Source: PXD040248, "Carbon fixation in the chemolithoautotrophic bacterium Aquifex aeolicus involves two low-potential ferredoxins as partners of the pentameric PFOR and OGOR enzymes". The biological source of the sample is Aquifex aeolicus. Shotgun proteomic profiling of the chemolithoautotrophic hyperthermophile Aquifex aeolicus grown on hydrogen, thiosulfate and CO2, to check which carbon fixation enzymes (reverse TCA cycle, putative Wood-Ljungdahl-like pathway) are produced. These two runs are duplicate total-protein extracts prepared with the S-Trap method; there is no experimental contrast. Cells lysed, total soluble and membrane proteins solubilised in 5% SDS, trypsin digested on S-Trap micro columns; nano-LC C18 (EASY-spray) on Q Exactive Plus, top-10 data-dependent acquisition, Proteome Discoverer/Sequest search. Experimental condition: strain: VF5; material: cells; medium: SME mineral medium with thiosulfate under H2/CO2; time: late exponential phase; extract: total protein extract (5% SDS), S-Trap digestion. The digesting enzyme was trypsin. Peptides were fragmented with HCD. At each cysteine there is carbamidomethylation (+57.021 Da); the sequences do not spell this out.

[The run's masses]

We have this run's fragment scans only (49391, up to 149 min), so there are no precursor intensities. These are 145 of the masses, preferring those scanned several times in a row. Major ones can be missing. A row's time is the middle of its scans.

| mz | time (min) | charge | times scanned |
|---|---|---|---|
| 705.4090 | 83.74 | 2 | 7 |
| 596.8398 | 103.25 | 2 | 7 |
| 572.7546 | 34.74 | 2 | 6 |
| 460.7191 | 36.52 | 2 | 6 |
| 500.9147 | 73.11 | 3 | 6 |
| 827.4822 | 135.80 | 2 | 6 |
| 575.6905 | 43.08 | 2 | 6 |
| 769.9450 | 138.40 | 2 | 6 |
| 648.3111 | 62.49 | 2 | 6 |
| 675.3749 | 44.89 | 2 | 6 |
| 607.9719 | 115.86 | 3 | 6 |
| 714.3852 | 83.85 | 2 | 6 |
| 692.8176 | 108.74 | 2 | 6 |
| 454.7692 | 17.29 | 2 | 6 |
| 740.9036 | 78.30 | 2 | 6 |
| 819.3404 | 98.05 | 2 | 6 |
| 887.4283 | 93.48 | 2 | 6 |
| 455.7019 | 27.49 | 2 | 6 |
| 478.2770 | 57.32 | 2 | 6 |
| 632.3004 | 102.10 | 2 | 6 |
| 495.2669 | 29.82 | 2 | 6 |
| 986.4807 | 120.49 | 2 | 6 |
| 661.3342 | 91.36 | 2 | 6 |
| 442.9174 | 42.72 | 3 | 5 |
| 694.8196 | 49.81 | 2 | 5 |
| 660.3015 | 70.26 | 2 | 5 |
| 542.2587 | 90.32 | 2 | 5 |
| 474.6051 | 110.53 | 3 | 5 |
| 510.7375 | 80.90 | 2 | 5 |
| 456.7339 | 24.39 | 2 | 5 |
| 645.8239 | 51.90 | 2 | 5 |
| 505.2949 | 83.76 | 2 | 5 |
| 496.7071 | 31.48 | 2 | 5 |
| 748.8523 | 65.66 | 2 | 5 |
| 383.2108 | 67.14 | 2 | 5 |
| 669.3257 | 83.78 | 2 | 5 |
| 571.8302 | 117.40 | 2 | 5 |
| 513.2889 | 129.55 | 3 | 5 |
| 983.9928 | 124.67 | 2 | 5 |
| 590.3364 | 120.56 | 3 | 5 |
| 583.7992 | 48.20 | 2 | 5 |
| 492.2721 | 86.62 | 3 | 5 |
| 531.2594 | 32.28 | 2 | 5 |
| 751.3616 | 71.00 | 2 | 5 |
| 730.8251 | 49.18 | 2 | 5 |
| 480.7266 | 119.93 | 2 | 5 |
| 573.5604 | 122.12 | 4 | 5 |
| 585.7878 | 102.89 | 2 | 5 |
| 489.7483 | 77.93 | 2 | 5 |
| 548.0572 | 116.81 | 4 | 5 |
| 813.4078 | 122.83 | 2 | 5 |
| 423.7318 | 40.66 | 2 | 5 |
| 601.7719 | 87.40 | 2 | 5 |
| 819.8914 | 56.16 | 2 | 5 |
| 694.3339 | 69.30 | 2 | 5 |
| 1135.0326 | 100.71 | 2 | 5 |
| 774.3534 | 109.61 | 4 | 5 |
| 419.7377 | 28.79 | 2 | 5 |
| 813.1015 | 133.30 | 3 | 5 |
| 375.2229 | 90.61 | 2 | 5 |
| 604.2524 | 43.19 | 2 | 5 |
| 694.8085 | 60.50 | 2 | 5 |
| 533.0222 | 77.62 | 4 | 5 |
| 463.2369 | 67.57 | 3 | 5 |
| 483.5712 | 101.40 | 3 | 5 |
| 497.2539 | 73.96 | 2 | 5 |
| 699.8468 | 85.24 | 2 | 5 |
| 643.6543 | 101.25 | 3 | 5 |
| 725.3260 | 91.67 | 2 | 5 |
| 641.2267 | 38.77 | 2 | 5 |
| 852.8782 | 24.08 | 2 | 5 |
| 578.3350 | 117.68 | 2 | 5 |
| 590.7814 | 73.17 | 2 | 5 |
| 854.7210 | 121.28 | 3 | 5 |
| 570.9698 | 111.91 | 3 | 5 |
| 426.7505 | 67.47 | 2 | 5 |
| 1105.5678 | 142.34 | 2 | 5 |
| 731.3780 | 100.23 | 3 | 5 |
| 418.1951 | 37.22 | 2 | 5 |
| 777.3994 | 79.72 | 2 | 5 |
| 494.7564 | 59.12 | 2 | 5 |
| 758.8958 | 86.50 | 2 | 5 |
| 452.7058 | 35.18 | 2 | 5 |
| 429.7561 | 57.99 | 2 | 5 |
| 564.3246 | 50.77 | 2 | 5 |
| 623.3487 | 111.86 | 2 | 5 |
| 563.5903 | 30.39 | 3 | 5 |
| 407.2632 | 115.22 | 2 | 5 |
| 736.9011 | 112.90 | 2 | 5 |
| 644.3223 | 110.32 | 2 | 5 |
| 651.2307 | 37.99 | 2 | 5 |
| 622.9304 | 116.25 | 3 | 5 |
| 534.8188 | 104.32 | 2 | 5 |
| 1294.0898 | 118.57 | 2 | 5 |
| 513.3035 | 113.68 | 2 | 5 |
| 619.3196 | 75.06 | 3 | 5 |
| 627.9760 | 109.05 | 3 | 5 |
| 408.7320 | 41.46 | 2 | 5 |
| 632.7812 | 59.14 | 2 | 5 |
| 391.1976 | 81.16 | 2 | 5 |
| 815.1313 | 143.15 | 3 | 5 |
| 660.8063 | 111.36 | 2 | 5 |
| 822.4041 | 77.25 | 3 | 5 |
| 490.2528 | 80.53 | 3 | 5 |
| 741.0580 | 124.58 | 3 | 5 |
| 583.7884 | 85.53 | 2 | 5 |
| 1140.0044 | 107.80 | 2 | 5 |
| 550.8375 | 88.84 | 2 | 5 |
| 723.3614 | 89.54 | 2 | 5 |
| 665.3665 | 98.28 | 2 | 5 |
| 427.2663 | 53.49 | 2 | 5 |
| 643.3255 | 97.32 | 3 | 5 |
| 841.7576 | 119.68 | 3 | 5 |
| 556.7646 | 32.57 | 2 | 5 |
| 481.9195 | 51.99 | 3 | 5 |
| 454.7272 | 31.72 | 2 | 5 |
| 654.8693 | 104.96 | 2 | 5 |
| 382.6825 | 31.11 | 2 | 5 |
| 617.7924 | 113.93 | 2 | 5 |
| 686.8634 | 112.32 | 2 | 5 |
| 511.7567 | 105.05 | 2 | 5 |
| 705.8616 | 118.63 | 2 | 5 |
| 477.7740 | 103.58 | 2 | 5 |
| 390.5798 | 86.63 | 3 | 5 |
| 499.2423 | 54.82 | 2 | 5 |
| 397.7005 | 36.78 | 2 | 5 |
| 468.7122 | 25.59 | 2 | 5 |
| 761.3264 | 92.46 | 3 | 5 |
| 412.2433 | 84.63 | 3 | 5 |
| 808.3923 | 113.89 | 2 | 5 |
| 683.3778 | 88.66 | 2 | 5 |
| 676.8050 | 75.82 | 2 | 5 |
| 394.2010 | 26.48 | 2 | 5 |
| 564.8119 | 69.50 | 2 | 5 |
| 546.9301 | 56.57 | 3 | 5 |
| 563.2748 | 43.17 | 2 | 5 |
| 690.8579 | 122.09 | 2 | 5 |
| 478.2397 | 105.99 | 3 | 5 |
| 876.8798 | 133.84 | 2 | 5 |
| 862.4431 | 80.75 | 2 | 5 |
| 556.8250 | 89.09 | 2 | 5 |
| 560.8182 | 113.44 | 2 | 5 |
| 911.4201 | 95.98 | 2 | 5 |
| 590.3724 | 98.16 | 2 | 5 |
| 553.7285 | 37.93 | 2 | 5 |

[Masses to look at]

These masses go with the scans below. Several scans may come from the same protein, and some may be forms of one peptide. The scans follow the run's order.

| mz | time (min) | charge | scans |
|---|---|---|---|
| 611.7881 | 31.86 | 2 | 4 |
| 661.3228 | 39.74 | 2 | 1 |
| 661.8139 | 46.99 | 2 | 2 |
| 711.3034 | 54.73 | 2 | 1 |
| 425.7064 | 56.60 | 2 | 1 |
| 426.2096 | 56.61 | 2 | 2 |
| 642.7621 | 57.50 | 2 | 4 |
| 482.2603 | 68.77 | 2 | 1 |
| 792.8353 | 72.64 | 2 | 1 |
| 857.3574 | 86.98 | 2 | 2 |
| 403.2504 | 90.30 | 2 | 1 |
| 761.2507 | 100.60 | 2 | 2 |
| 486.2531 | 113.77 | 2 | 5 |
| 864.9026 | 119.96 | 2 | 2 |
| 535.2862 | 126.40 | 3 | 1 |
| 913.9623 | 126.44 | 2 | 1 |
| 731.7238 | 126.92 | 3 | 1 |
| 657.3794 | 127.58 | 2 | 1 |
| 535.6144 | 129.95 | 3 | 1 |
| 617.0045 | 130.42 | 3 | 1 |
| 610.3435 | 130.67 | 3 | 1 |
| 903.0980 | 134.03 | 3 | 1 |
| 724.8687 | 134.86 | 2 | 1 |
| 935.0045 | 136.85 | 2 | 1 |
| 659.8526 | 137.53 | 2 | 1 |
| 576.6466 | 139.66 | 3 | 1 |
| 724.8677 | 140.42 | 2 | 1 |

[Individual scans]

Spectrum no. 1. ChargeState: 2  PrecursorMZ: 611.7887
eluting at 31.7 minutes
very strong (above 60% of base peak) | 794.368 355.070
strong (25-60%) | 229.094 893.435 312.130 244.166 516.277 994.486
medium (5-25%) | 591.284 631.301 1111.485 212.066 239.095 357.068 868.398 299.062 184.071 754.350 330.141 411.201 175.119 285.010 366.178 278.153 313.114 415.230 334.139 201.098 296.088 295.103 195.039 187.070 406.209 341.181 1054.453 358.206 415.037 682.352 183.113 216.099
Assignment: NNTVYDTGNPK 99%
Source protein: UTP--glucose-1-phosphate uridylyltransferase (galF, O67602)
Assignments:
  244.166 y2
  358.206 y3
  415.230 y4
  516.277 y5
  631.301 y6
  794.368 y7
  893.435 y8
  994.486 y9
  229.094 b2
  330.141 b3
  341.181 y3-NH3
  212.066 b2-NH3
  312.130 b3-H2O
  313.114 b3-NH3
  411.201 b4-H2O
  201.098 a2
  216.099 int NT

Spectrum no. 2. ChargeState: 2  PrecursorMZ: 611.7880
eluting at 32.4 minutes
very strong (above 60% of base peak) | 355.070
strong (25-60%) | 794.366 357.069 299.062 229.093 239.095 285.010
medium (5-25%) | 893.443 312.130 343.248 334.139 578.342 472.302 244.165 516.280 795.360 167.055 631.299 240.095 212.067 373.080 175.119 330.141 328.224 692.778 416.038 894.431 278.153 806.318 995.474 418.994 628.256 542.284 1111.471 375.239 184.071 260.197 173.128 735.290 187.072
Same precursor as scan 1. Recurring here: that scan's b2, b3, y2, y5, y6, y7 and y8.
Assignment: NNTVYDTGNPK 99%
Source protein: UTP--glucose-1-phosphate uridylyltransferase (galF, O67602)
Assignments:
  244.165 y2
  516.280 y5
  631.299 y6
  794.366 y7
  893.443 y8
  229.093 b2
  330.141 b3
  212.067 b2-NH3
  312.130 b3-H2O

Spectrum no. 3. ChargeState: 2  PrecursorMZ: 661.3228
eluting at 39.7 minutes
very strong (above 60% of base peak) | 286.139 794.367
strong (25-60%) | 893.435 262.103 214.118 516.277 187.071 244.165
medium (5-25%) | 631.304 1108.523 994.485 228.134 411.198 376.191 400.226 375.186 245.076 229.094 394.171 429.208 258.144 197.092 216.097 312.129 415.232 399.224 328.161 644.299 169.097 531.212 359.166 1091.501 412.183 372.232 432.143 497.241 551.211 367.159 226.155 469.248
Relative to scan 1, the neutral mass is about 99.07 Da heavier. Shared peaks include that scan's y2, y4, y5, y6, y7, y8 and y9. Shifted by that mass: that scan's b2 to 328.161 (b3 here), b3 to 429.208 (b4 here).
Assignment: VNNTVYDTGNPK 99%
Source protein: UTP--glucose-1-phosphate uridylyltransferase (galF, O67602)
Assignments:
  244.165 y2
  415.232 y4
  516.277 y5
  631.304 y6
  794.367 y7
  893.435 y8
  994.485 y9
  1108.523 y10
  214.118 b2
  328.161 b3
  429.208 b4
  226.155 y2-H2O
  1091.501 y10-NH3
  197.092 b2-NH3
  411.198 b4-H2O
  412.183 b4-NH3
  216.097 int NT
  229.094 int NN

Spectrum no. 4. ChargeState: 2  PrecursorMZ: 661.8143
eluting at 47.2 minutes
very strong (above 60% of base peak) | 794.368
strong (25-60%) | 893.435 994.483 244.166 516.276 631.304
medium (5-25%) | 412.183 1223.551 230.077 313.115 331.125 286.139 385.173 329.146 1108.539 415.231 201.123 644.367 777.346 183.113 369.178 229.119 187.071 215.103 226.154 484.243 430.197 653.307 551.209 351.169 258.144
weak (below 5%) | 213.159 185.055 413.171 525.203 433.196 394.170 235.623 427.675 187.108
Relative to scan 3, this peptide measures about 0.98 Da heavier. The peaks in common include that scan's y2, y4, y5, y6, y7, y8 and y9. Shifted by that mass: scan 3's b2 to 215.103, b3 to 329.146, b4 to 430.197.
Assignment: VN(deam)NTVYDTGNPK 98%
Source protein: UTP--glucose-1-phosphate uridylyltransferase (galF, O67602)
Assignments:
  244.166 y2
  415.231 y4
  516.276 y5
  631.304 y6
  794.368 y7
  893.435 y8
  994.483 y9
  1223.551 y11
  215.103 b2
  329.146 b3
  430.197 b4
  226.154 y2-H2O
  777.346 y7-NH3
  412.183 b4-H2O
  413.171 b4-NH3
  187.108 a2
  653.307 precursor-NH3^2
  183.113 int TV-H2O
  201.123 int TV
  230.077 int N(deam)N
  313.115 int N(deam)NT-H2O
  331.125 int N(deam)NT

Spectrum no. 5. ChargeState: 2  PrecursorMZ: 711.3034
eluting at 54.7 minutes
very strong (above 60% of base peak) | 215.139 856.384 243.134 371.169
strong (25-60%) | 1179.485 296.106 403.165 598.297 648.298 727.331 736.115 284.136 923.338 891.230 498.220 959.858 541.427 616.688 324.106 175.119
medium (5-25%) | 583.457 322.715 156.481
Assignment: IECYEEVQSHQ 99%
Source protein: Glycogen synthase (glgA, O66935)
Assignments:
  284.136 y2
  371.169 y3
  598.297 y5
  727.331 y6
  856.384 y7
  1179.485 y9
  243.134 b2
  403.165 b3
  215.139 a2

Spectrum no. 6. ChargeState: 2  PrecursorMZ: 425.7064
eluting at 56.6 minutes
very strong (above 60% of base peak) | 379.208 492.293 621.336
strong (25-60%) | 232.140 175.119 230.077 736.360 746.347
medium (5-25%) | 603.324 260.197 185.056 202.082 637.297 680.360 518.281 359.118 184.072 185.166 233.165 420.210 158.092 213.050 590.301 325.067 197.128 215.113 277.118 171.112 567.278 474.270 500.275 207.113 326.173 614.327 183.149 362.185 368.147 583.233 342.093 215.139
Assignment: NDELFGR 99%
Source protein: Glycogen synthase (glgA, O66935)
Assignments:
  175.119 y1
  232.140 y2
  379.208 y3
  492.293 y4
  621.336 y5
  736.360 y6
  230.077 b2
  359.118 b3
  158.092 y1-NH3
  215.113 y2-NH3
  362.185 y3-NH3
  603.324 y5-H2O
  213.050 b2-NH3
  342.093 b3-NH3
  202.082 a2

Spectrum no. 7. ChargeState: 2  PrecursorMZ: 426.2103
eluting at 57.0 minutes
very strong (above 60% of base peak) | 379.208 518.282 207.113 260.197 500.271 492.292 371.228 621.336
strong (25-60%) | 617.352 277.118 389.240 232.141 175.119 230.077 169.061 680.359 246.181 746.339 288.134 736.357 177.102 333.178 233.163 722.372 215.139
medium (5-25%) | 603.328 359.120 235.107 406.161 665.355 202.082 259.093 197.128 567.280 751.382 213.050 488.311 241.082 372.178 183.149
Assignment: NDELFGR picked at isotope +1 90%
Source protein: Glycogen synthase (glgA, O66935)
Assignments:
  175.119 y1
  232.141 y2
  379.208 y3
  492.292 y4
  621.336 y5
  736.357 y6
  230.077 b2
  359.120 b3
  603.328 y5-H2O
  213.050 b2-NH3
  202.082 a2

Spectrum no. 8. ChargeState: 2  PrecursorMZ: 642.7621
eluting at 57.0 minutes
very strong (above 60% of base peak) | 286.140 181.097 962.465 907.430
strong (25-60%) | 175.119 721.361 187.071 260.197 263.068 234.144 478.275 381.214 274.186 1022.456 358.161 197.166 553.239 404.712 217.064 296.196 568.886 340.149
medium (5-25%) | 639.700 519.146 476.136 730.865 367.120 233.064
Assignment: no peptide assigned

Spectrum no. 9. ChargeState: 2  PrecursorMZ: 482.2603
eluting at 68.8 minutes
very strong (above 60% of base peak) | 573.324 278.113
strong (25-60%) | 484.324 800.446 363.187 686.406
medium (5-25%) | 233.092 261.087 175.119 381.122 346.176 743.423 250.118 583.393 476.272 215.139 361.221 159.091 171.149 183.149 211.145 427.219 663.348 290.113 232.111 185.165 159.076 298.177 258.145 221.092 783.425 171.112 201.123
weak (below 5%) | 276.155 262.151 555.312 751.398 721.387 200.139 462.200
Assignment: YGCVPIVR 90%
Source protein: Glycogen synthase (glgA, O66935)
Assignments:
  175.119 y1
  484.324 y4
  583.393 y5
  743.423 y6
  800.446 y7
  221.092 b2
  381.122 b3
  783.425 y7-NH3

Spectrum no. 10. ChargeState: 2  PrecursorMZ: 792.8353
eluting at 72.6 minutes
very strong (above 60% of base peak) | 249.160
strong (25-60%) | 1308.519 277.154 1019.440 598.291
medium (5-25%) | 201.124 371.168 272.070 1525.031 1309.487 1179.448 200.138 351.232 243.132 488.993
Compared with scan 5, this peptide measures about 163.06 Da heavier. Shared peaks include scan 5's y3 and y5. Shifted by that mass: that scan's y7 to 1019.440 (y8 here).
Assignment: YIECYEEVQSHQ 90%
Source protein: Glycogen synthase (glgA, O66935)
Assignments:
  371.168 y3
  598.291 y5
  1019.440 y8
  1308.519 y10
  277.154 b2
  249.160 a2
  243.132 int IE

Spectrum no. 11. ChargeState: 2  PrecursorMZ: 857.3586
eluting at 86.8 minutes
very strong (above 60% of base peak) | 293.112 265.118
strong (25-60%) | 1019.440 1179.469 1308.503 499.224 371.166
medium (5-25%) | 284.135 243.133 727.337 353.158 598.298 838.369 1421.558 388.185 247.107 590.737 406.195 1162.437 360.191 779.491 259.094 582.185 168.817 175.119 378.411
Relative to scan 10, the neutral mass is about 129.05 Da heavier. Shared peaks include scan 10's y3, y5, y8 and y10. Shifted by that mass: that scan's b2 to 406.195 (b3 here).
Assignment: EYIECYEEVQSHQ 99%
Source protein: Glycogen synthase (glgA, O66935)
Assignments:
  284.135 y2
  371.166 y3
  499.224 y4
  598.298 y5
  727.337 y6
  1019.440 y8
  1179.469 y9
  1308.503 y10
  293.112 b2
  406.195 b3
  353.158 y3-H2O
  838.369 y7-H2O
  1162.437 y9-NH3
  388.185 b3-H2O
  265.118 a2
  243.133 int IE
  582.185 int ECYE

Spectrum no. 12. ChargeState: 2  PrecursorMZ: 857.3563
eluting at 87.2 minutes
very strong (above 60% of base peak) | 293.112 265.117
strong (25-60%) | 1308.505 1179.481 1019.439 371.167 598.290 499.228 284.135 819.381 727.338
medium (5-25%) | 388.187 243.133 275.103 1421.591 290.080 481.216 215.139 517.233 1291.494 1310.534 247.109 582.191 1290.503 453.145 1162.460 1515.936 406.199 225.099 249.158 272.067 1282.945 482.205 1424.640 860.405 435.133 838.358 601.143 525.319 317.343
The same precursor as scan 11 and at about the same time. Recurring here: scan 11's y2, y3, y4, y5, y6, y8, y9 and y10.
Assignment: EYIECYEEVQSHQ 99%
Source protein: Glycogen synthase (glgA, O66935)
Assignments:
  284.135 y2
  371.167 y3
  499.228 y4
  598.290 y5
  727.338 y6
  1019.439 y8
  1179.481 y9
  1308.505 y10
  1421.591 y11
  293.112 b2
  406.199 b3
  481.216 y4-H2O
  482.205 y4-NH3
  838.358 y7-H2O
  1162.460 y9-NH3
  1290.503 y10-H2O
  1291.494 y10-NH3
  275.103 b2-H2O
  388.187 b3-H2O
  517.233 b4-H2O
  265.117 a2
  215.139 int IE-CO
  225.099 int SH
  243.133 int IE
  272.067 int EC-H2O
  290.080 int EC
  435.133 int ECY-H2O
  453.145 int ECY

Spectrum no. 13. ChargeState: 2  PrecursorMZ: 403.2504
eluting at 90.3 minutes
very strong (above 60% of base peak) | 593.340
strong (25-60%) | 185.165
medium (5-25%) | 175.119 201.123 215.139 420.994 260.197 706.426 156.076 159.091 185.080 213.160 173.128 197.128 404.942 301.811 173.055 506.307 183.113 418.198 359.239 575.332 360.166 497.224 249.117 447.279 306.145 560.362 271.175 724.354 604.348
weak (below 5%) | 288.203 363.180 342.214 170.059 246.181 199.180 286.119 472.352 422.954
Assignment: VISFALR 99%
Source protein: UTP--glucose-1-phosphate uridylyltransferase (galF, O67602)
Assignments:
  175.119 y1
  288.203 y2
  359.239 y3
  506.307 y4
  593.340 y5
  706.426 y6
  213.160 b2
  271.175 y2-NH3
  342.214 y3-NH3
  575.332 y5-H2O
  185.165 a2
  173.128 int IS-CO
  183.113 int IS-H2O
  201.123 int IS
  306.145 int SFA

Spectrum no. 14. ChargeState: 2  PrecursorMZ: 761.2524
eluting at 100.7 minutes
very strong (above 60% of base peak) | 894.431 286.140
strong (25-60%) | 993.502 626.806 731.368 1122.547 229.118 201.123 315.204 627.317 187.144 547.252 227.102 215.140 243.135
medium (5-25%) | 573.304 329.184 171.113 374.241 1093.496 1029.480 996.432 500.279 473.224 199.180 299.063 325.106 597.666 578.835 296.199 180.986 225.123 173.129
Assignment: not identified

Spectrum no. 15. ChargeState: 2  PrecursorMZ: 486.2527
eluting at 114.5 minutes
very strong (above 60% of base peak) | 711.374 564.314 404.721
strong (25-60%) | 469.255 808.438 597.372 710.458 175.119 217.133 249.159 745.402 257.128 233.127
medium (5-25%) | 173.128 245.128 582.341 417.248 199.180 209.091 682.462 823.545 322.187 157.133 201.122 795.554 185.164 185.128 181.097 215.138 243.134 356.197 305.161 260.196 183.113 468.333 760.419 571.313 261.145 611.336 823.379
Assignment: YPFFLER 99%
Source protein: ornithine decarboxylase (speC, O66940)
Assignments:
  175.119 y1
  417.248 y3
  564.314 y4
  711.374 y5
  356.197 y5^2
  808.438 y6
  404.721 y6^2
  233.127 a2
  215.138 int LE-CO
  217.133 int PF-CO
  243.134 int LE
  245.128 int PF

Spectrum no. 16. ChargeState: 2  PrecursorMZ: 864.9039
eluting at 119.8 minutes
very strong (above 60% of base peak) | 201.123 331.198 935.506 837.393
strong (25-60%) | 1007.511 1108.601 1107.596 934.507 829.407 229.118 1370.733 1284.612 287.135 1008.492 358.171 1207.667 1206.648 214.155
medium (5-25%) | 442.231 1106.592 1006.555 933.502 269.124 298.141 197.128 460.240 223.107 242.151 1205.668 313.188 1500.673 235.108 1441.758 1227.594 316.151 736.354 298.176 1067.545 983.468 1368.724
Assignment: DISEGGYGITFEEPSK 99%
Source protein: Glycogen synthase (glgA, O66935)
Assignments:
  331.198 y3
  460.240 y4
  736.354 y6
  837.393 y7
  1007.511 y9
  1227.594 y11
  1284.612 y12
  1500.673 y14
  229.118 b2
  316.151 b3
  313.188 y3-H2O
  442.231 y4-H2O
  298.141 b3-H2O
  201.123 a2

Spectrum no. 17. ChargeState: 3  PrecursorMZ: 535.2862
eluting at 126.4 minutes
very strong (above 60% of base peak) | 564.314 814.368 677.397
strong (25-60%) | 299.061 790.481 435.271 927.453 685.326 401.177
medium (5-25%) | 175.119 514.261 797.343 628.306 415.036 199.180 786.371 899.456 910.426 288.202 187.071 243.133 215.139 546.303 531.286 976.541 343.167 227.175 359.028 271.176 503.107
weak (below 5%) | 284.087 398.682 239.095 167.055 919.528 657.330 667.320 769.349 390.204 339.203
Assignment: REDINGELIEFIR 99%
Source protein: UTP--glucose-1-phosphate uridylyltransferase (galF, O67602)
Assignments:
  175.119 y1
  288.202 y2
  435.271 y3
  564.314 y4
  677.397 y5
  339.203 y5^2
  790.481 y6
  919.528 y7
  976.541 y8
  401.177 b3
  514.261 b4
  628.306 b5
  685.326 b6
  343.167 b6^2
  814.368 b7
  927.453 b8
  271.176 y2-NH3
  546.303 y4-H2O
  667.320 b6-H2O
  797.343 b7-NH3
  398.682 b7-H2O^2
  910.426 b8-NH3
  657.330 a6
  786.371 a7
  899.456 a8
  187.071 int GE
  199.180 int LI-CO
  215.139 int EL-CO
  227.175 int LI
  243.133 int EL
  390.204 int IEF

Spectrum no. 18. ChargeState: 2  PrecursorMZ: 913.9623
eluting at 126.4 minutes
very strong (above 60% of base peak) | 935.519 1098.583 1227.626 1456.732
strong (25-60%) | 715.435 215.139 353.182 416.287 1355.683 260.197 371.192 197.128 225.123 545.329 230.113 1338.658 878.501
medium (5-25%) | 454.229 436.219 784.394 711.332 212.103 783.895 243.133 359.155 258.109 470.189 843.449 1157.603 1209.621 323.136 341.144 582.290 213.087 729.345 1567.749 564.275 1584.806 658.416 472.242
Assignment: EIQTQEYGYGLEGVLK 99%
Source protein: Glycogen synthase (glgA, O66935)
Assignments:
  260.197 y2
  416.287 y4
  545.329 y5
  658.416 y6
  715.435 y7
  878.501 y8
  935.519 y9
  1098.583 y10
  1227.626 y11
  1355.683 y12
  1456.732 y13
  243.133 b2
  371.192 b3
  472.242 b4
  729.345 b6
  1209.621 y11-H2O
  1338.658 y12-NH3
  783.895 y14-H2O^2
  225.123 b2-H2O
  353.182 b3-H2O
  454.229 b4-H2O
  582.290 b5-H2O
  711.332 b6-H2O
  215.139 a2
  212.103 int QT-H2O
  230.113 int QT
  258.109 int QE
  341.144 int TQE-H2O
  359.155 int TQE
  784.394 y14-H2O^2 13C

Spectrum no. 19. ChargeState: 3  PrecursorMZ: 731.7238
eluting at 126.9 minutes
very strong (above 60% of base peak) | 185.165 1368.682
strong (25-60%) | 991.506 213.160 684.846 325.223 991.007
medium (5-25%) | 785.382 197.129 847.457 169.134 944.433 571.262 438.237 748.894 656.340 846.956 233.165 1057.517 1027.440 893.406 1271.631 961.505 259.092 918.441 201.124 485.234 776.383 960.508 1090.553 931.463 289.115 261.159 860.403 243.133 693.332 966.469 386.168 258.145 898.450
Assignment: VISSNPVKPPEFIEFAYQK 99%
Source protein: ornithine decarboxylase (speC, O66940)
Assignments:
  438.237 y3
  656.340 y5
  785.382 y6
  1271.631 y10
  1368.682 y11
  684.846 y11^2
  748.894 y12^2
  846.956 y14^2
  991.007 y17^2
  213.160 b2
  258.145 y2-NH3
  185.165 a2
  169.134 int PV-CO
  197.129 int PV
  201.124 int IS
  233.165 int FI-CO
  243.133 int IE
  261.159 int FI
  289.115 int SSN
  325.223 int PVK
  386.168 int SSNP
  847.457 y14^2 13C
  991.506 y17^2 13C

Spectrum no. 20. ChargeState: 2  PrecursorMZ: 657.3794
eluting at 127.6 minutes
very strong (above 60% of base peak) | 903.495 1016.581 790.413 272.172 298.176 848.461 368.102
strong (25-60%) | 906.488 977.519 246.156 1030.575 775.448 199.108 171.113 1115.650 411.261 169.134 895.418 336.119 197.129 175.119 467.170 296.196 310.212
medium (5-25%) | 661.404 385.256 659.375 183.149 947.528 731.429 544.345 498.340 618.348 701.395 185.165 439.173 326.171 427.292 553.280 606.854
Assignment: TPVLLMDIQGVK 99%
Source protein: ornithine decarboxylase (speC, O66940)
Assignments:
  544.345 y5
  659.375 y6
  790.413 y7
  903.495 y8
  1016.581 y9
  1115.650 y10
  606.854 y11^2
  199.108 b2
  298.176 b3
  411.261 b4
  171.113 a2
  310.212 int PVL
Further peaks fit a co-eluting peptide: DGYAMNYLIPR (2+), giving y1 175.119, y2 272.172, b3 336.119, y3 385.256, y4 498.340, y5 661.404, y6 775.448, y7 906.488, y8 977.519

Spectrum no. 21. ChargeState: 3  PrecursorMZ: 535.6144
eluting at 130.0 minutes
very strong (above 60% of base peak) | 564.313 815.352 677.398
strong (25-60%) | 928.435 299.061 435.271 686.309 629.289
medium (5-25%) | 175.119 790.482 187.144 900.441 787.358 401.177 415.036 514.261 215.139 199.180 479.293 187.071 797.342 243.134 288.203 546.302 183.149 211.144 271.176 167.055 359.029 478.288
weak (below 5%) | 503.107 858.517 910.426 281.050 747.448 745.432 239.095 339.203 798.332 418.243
Relative to scan 17, this peptide measures about 0.98 Da heavier. Shared peaks include that scan's b4, y1, y2, y3, y4, y5, y5^2 and y6. Shifted by that mass: scan 17's b5 to 629.289, b6 to 686.309, b7 to 815.352, b8 to 928.435.
Assignment: REDIN(deam)GELIEFIR 99%
Source protein: UTP--glucose-1-phosphate uridylyltransferase (galF, O67602)
Assignments:
  175.119 y1
  288.203 y2
  435.271 y3
  564.313 y4
  677.398 y5
  339.203 y5^2
  790.482 y6
  401.177 b3
  514.261 b4
  629.289 b5
  686.309 b6
  815.352 b7
  928.435 b8
  271.176 y2-NH3
  418.243 y3-NH3
  546.302 y4-H2O
  797.342 b7-H2O
  798.332 b7-NH3
  910.426 b8-H2O
  787.358 a7
  900.441 a8
  187.071 int GE
  215.139 int EL-CO
  243.134 int EL

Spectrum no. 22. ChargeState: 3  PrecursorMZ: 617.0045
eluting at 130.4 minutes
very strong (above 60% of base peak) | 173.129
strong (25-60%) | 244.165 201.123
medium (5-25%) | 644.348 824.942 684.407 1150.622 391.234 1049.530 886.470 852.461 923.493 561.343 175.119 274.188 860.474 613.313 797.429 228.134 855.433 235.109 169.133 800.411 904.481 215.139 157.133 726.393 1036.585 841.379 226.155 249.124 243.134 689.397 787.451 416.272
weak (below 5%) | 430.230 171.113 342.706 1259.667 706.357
Assignment: TVFTIHNLAYQGLFPK 99%
Source protein: Glycogen synthase (glgA, O66935)
Assignments:
  244.165 y2
  391.234 y3
  561.343 y5
  689.397 y6
  852.461 y7
  923.493 y8
  1036.585 y9
  1150.622 y10
  644.348 y11^2
  824.942 y14^2
  201.123 b2
  226.155 y2-H2O
  173.129 a2
  171.113 int GL
  215.139 int TI
  228.134 int NL
  235.109 int AY
  249.124 int FT

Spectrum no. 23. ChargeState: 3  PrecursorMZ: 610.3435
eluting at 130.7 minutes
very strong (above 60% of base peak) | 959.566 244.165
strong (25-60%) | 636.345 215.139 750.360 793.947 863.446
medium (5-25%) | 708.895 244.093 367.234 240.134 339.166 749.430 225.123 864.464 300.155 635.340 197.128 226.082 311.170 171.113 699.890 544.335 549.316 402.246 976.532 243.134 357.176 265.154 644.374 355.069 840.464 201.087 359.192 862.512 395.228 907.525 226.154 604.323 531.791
Assignment: ELGIEAEKPLISFINR 99%
Source protein: Glycogen synthase (glgA, O66935)
Assignments:
  402.246 y3
  549.316 y4
  636.345 y5
  749.430 y6
  862.512 y7
  959.566 y8
  544.335 y9^2
  644.374 y11^2
  708.895 y12^2
  793.947 y14^2
  243.134 b2
  300.155 b3
  699.890 y12-H2O^2
  225.123 b2-H2O
  395.228 b4-H2O
  531.791 b10-H2O^2
  215.139 a2
  171.113 int LG
  201.087 int EA
  226.154 int KP
Further peaks fit a co-eluting peptide: ENLLDYIDPK (2+), giving b2 244.093, y2 244.165, b3 357.176, y3 359.192, y5 635.340, y7 863.446, y8 976.532

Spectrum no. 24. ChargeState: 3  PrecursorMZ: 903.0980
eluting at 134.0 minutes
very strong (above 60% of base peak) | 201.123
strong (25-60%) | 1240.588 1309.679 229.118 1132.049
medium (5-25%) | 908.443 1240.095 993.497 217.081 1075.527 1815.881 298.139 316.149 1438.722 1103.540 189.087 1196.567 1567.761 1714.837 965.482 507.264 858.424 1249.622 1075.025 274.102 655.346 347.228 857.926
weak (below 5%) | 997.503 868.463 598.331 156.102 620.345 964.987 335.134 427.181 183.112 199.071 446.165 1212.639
Against scan 16, the neutral mass is about 978.48 Da heavier. Shared peaks include that scan's b2 and b3. Moved by the same mass: scan 16's y3 to 1309.679 (y11 here), y4 to 1438.722 (y12 here), y6 to 1714.837 (y14 here), y7 to 1815.881 (y15 here).
Assignment: DISEGGYGITFEEPSKETFLCSLK 99%
Source protein: Glycogen synthase (glgA, O66935)
Assignments:
  347.228 y3
  507.264 y4
  620.345 y5
  868.463 y7
  997.503 y8
  1212.639 y10
  1309.679 y11
  655.346 y11^2
  1438.722 y12
  1567.761 y13
  1714.837 y14
  857.926 y14^2
  1815.881 y15
  908.443 y15^2
  964.987 y16^2
  993.497 y17^2
  1075.025 y18^2
  1103.540 y19^2
  1132.049 y20^2
  1196.567 y21^2
  1240.095 y22^2
  229.118 b2
  316.149 b3
  298.139 b3-H2O
  427.181 b4-H2O
  201.123 a2
  189.087 int SE-CO
  199.071 int SE-H2O
  217.081 int SE
  274.102 int SEG
  335.134 int GGYG
  858.424 y14^2 13C
  965.482 y16^2 13C
  1075.527 y18^2 13C
  1240.588 y22^2 13C

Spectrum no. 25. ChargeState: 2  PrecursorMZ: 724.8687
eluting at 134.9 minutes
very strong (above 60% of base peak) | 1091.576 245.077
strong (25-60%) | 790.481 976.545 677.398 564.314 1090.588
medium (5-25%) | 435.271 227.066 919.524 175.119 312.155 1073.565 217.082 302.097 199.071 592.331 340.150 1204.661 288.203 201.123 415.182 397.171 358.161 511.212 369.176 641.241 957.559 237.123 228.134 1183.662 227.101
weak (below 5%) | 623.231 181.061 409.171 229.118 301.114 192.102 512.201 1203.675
Compared with scan 21, the neutral mass is about 156.10 Da lighter. Shared peaks include that scan's y1, y2, y3, y4, y5 and y6. Shifted by that mass: scan 21's b3 to 245.077 (b2 here), b4 to 358.161 (b3 here).
Assignment: EDIN(deam)GELIEFIR 98%
Source protein: UTP--glucose-1-phosphate uridylyltransferase (galF, O67602)
Assignments:
  175.119 y1
  288.203 y2
  435.271 y3
  564.314 y4
  677.398 y5
  790.481 y6
  919.524 y7
  976.545 y8
  1091.576 y9
  1204.661 y10
  245.077 b2
  358.161 b3
  1073.565 y9-H2O
  227.066 b2-H2O
  340.150 b3-H2O
  512.201 b5-H2O
  641.241 b6-H2O
  217.082 a2
  201.123 int DI-CO
  229.118 int DI
  302.097 int N(deam)GE
  415.182 int IN(deam)GE

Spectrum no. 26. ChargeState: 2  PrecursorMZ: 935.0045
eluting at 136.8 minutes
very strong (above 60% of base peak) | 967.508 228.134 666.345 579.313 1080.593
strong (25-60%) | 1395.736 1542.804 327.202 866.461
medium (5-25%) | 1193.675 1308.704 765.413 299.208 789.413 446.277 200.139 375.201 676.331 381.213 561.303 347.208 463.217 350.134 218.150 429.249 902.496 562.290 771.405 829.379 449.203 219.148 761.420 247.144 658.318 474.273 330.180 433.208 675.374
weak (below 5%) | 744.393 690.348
Assignment: GGIVFSDLITTVSPTYAK 99%
Source protein: Glycogen synthase (glgA, O66935)
Assignments:
  218.150 y2
  381.213 y3
  579.313 y5
  666.345 y6
  765.413 y7
  866.461 y8
  967.508 y9
  1080.593 y10
  1193.675 y11
  1308.704 y12
  1395.736 y13
  1542.804 y14
  228.134 b3
  327.202 b4
  474.273 b5
  561.303 b6
  676.331 b7
  789.413 b8
  902.496 b9
  562.290 y5-NH3
  658.318 b7-H2O
  771.405 b8-H2O
  200.139 a3
  299.208 a4
  446.277 a5
  761.420 a8
  219.148 int VF-CO
  247.144 int VF
  350.134 int FSD
  433.208 int PTYA
  449.203 int VFSD
  463.217 int FSDL

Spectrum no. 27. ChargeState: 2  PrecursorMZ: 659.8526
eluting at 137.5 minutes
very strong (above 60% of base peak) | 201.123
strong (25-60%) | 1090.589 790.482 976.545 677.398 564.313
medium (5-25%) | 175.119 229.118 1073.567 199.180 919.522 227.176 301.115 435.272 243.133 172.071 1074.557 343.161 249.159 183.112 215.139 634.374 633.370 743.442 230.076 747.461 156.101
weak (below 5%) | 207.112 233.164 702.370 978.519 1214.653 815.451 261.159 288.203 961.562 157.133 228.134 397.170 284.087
Against scan 17, this peptide measures about 285.15 Da lighter. Recurring here: scan 17's y1, y2, y3, y4, y5, y6, y7 and y8. Moved by the same mass: that scan's b4 to 229.118 (b2 here), b5 to 343.161 (b3 here).
Assignment: DINGELIEFIR 99%
Source protein: UTP--glucose-1-phosphate uridylyltransferase (galF, O67602)
Assignments:
  175.119 y1
  288.203 y2
  435.272 y3
  564.313 y4
  677.398 y5
  790.482 y6
  919.522 y7
  976.545 y8
  1090.589 y9
  229.118 b2
  343.161 b3
  1073.567 y9-NH3
  201.123 a2
  172.071 int NG
  199.180 int LI-CO
  215.139 int EL-CO
  227.176 int LI
  228.134 int IN
  233.164 int FI-CO
  243.133 int EL
  261.159 int FI
  301.115 int NGE

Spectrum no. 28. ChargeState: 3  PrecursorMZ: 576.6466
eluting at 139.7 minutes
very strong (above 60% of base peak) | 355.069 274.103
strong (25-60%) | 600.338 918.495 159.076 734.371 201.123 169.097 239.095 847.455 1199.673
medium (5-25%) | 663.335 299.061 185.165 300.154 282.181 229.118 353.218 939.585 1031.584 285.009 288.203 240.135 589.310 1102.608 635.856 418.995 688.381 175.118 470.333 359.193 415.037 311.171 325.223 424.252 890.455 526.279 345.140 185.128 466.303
Assignment: SADIAAPAIALAHFFGR 99%
Source protein: Phosphatidylglycerol--prolipoprotein diacylglyceryl transferase (lgt, O66627)
Assignments:
  175.118 y1
  526.279 y4
  663.335 y5
  734.371 y6
  847.455 y7
  918.495 y8
  1031.584 y9
  1102.608 y10
  1199.673 y11
  600.338 y11^2
  635.856 y12^2
  159.076 b2
  274.103 b3
  169.097 int AP
  185.128 int IA
  201.123 int DI-CO
  229.118 int DI
  240.135 int AAP
  282.181 int PAI
  300.154 int ADI
  311.171 int AAPA
  353.218 int IAAP
  466.303 int PAIAL

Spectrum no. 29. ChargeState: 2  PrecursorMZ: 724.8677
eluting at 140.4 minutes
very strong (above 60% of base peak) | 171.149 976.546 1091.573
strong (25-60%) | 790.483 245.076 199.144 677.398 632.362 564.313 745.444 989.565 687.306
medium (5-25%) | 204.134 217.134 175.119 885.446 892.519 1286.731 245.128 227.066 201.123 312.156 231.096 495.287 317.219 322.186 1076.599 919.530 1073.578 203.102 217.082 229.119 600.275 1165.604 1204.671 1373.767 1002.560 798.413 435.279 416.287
The same precursor as scan 25, but 6 min later. The peaks in common include scan 25's b2, y1, y4, y5, y6, y7, y8 and y9.
Assignment: EDIN(deam)GELIEFIR 99%
Source protein: UTP--glucose-1-phosphate uridylyltransferase (galF, O67602)
Assignments:
  175.119 y1
  564.313 y4
  677.398 y5
  790.483 y6
  919.530 y7
  976.546 y8
  1091.573 y9
  245.076 b2
  227.066 b2-H2O
  217.082 a2
  201.123 int DI-CO
  229.119 int DI

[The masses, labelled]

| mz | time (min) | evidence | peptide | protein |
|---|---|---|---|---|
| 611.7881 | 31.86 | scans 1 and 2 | NNTVYDTGNPK | galF |
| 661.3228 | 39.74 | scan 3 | VNNTVYDTGNPK | galF |
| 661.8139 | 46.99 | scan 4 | VN(deam)NTVYDTGNPK | galF |
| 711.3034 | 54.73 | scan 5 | IECYEEVQSHQ | glgA |
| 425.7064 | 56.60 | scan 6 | NDELFGR | glgA |
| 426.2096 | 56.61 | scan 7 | NDELFGR picked at isotope +1 | glgA |
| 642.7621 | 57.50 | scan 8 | unknown | - |
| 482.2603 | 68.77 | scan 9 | YGCVPIVR | glgA |
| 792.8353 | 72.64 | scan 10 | YIECYEEVQSHQ | glgA |
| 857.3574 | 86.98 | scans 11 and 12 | EYIECYEEVQSHQ | glgA |
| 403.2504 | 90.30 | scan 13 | VISFALR | galF |
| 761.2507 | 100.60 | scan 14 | unknown | - |
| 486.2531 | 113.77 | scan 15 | YPFFLER | speC |
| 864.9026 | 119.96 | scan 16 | DISEGGYGITFEEPSK | glgA |
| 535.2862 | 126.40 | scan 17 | REDINGELIEFIR | galF |
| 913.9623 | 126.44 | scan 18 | EIQTQEYGYGLEGVLK | glgA |
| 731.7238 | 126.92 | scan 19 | VISSNPVKPPEFIEFAYQK | speC |
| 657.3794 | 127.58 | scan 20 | TPVLLMDIQGVK | speC |
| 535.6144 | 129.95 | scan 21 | REDIN(deam)GELIEFIR | galF |
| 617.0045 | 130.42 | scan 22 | TVFTIHNLAYQGLFPK | glgA |
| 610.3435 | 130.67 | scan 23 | ELGIEAEKPLISFINR | glgA |
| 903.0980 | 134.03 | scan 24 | DISEGGYGITFEEPSKETFLCSLK | glgA |
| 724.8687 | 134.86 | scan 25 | EDIN(deam)GELIEFIR | galF |
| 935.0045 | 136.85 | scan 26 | GGIVFSDLITTVSPTYAK | glgA |
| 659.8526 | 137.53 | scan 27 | DINGELIEFIR | galF |
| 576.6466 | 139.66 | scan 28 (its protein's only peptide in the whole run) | SADIAAPAIALAHFFGR | lgt (rests on one peptide) |
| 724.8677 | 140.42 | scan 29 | EDIN(deam)GELIEFIR | galF |

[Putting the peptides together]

- Scans 1, 2, 3, 4, 13, 17, 21, 25, 27 and 29: 6 peptides of UTP--glucose-1-phosphate uridylyltransferase (galF, O67602). These scans cover residues 248-259 and 265-284 of its 297 residues.
- Scans 5, 6, 7, 9, 10, 11, 12, 16, 18, 22, 23, 24 and 26: 11 peptides of Glycogen synthase (glgA, O66935). These scans cover residues 83-89, 152-167, 196-229, 277-292, 378-385, 396-419 and 451-463 of its 463 residues.
- Scans 15, 19 and 20: 3 peptides of ornithine decarboxylase (speC, O66940). These scans cover residues 39-50, 109-127 and 322-328 of its 390 residues.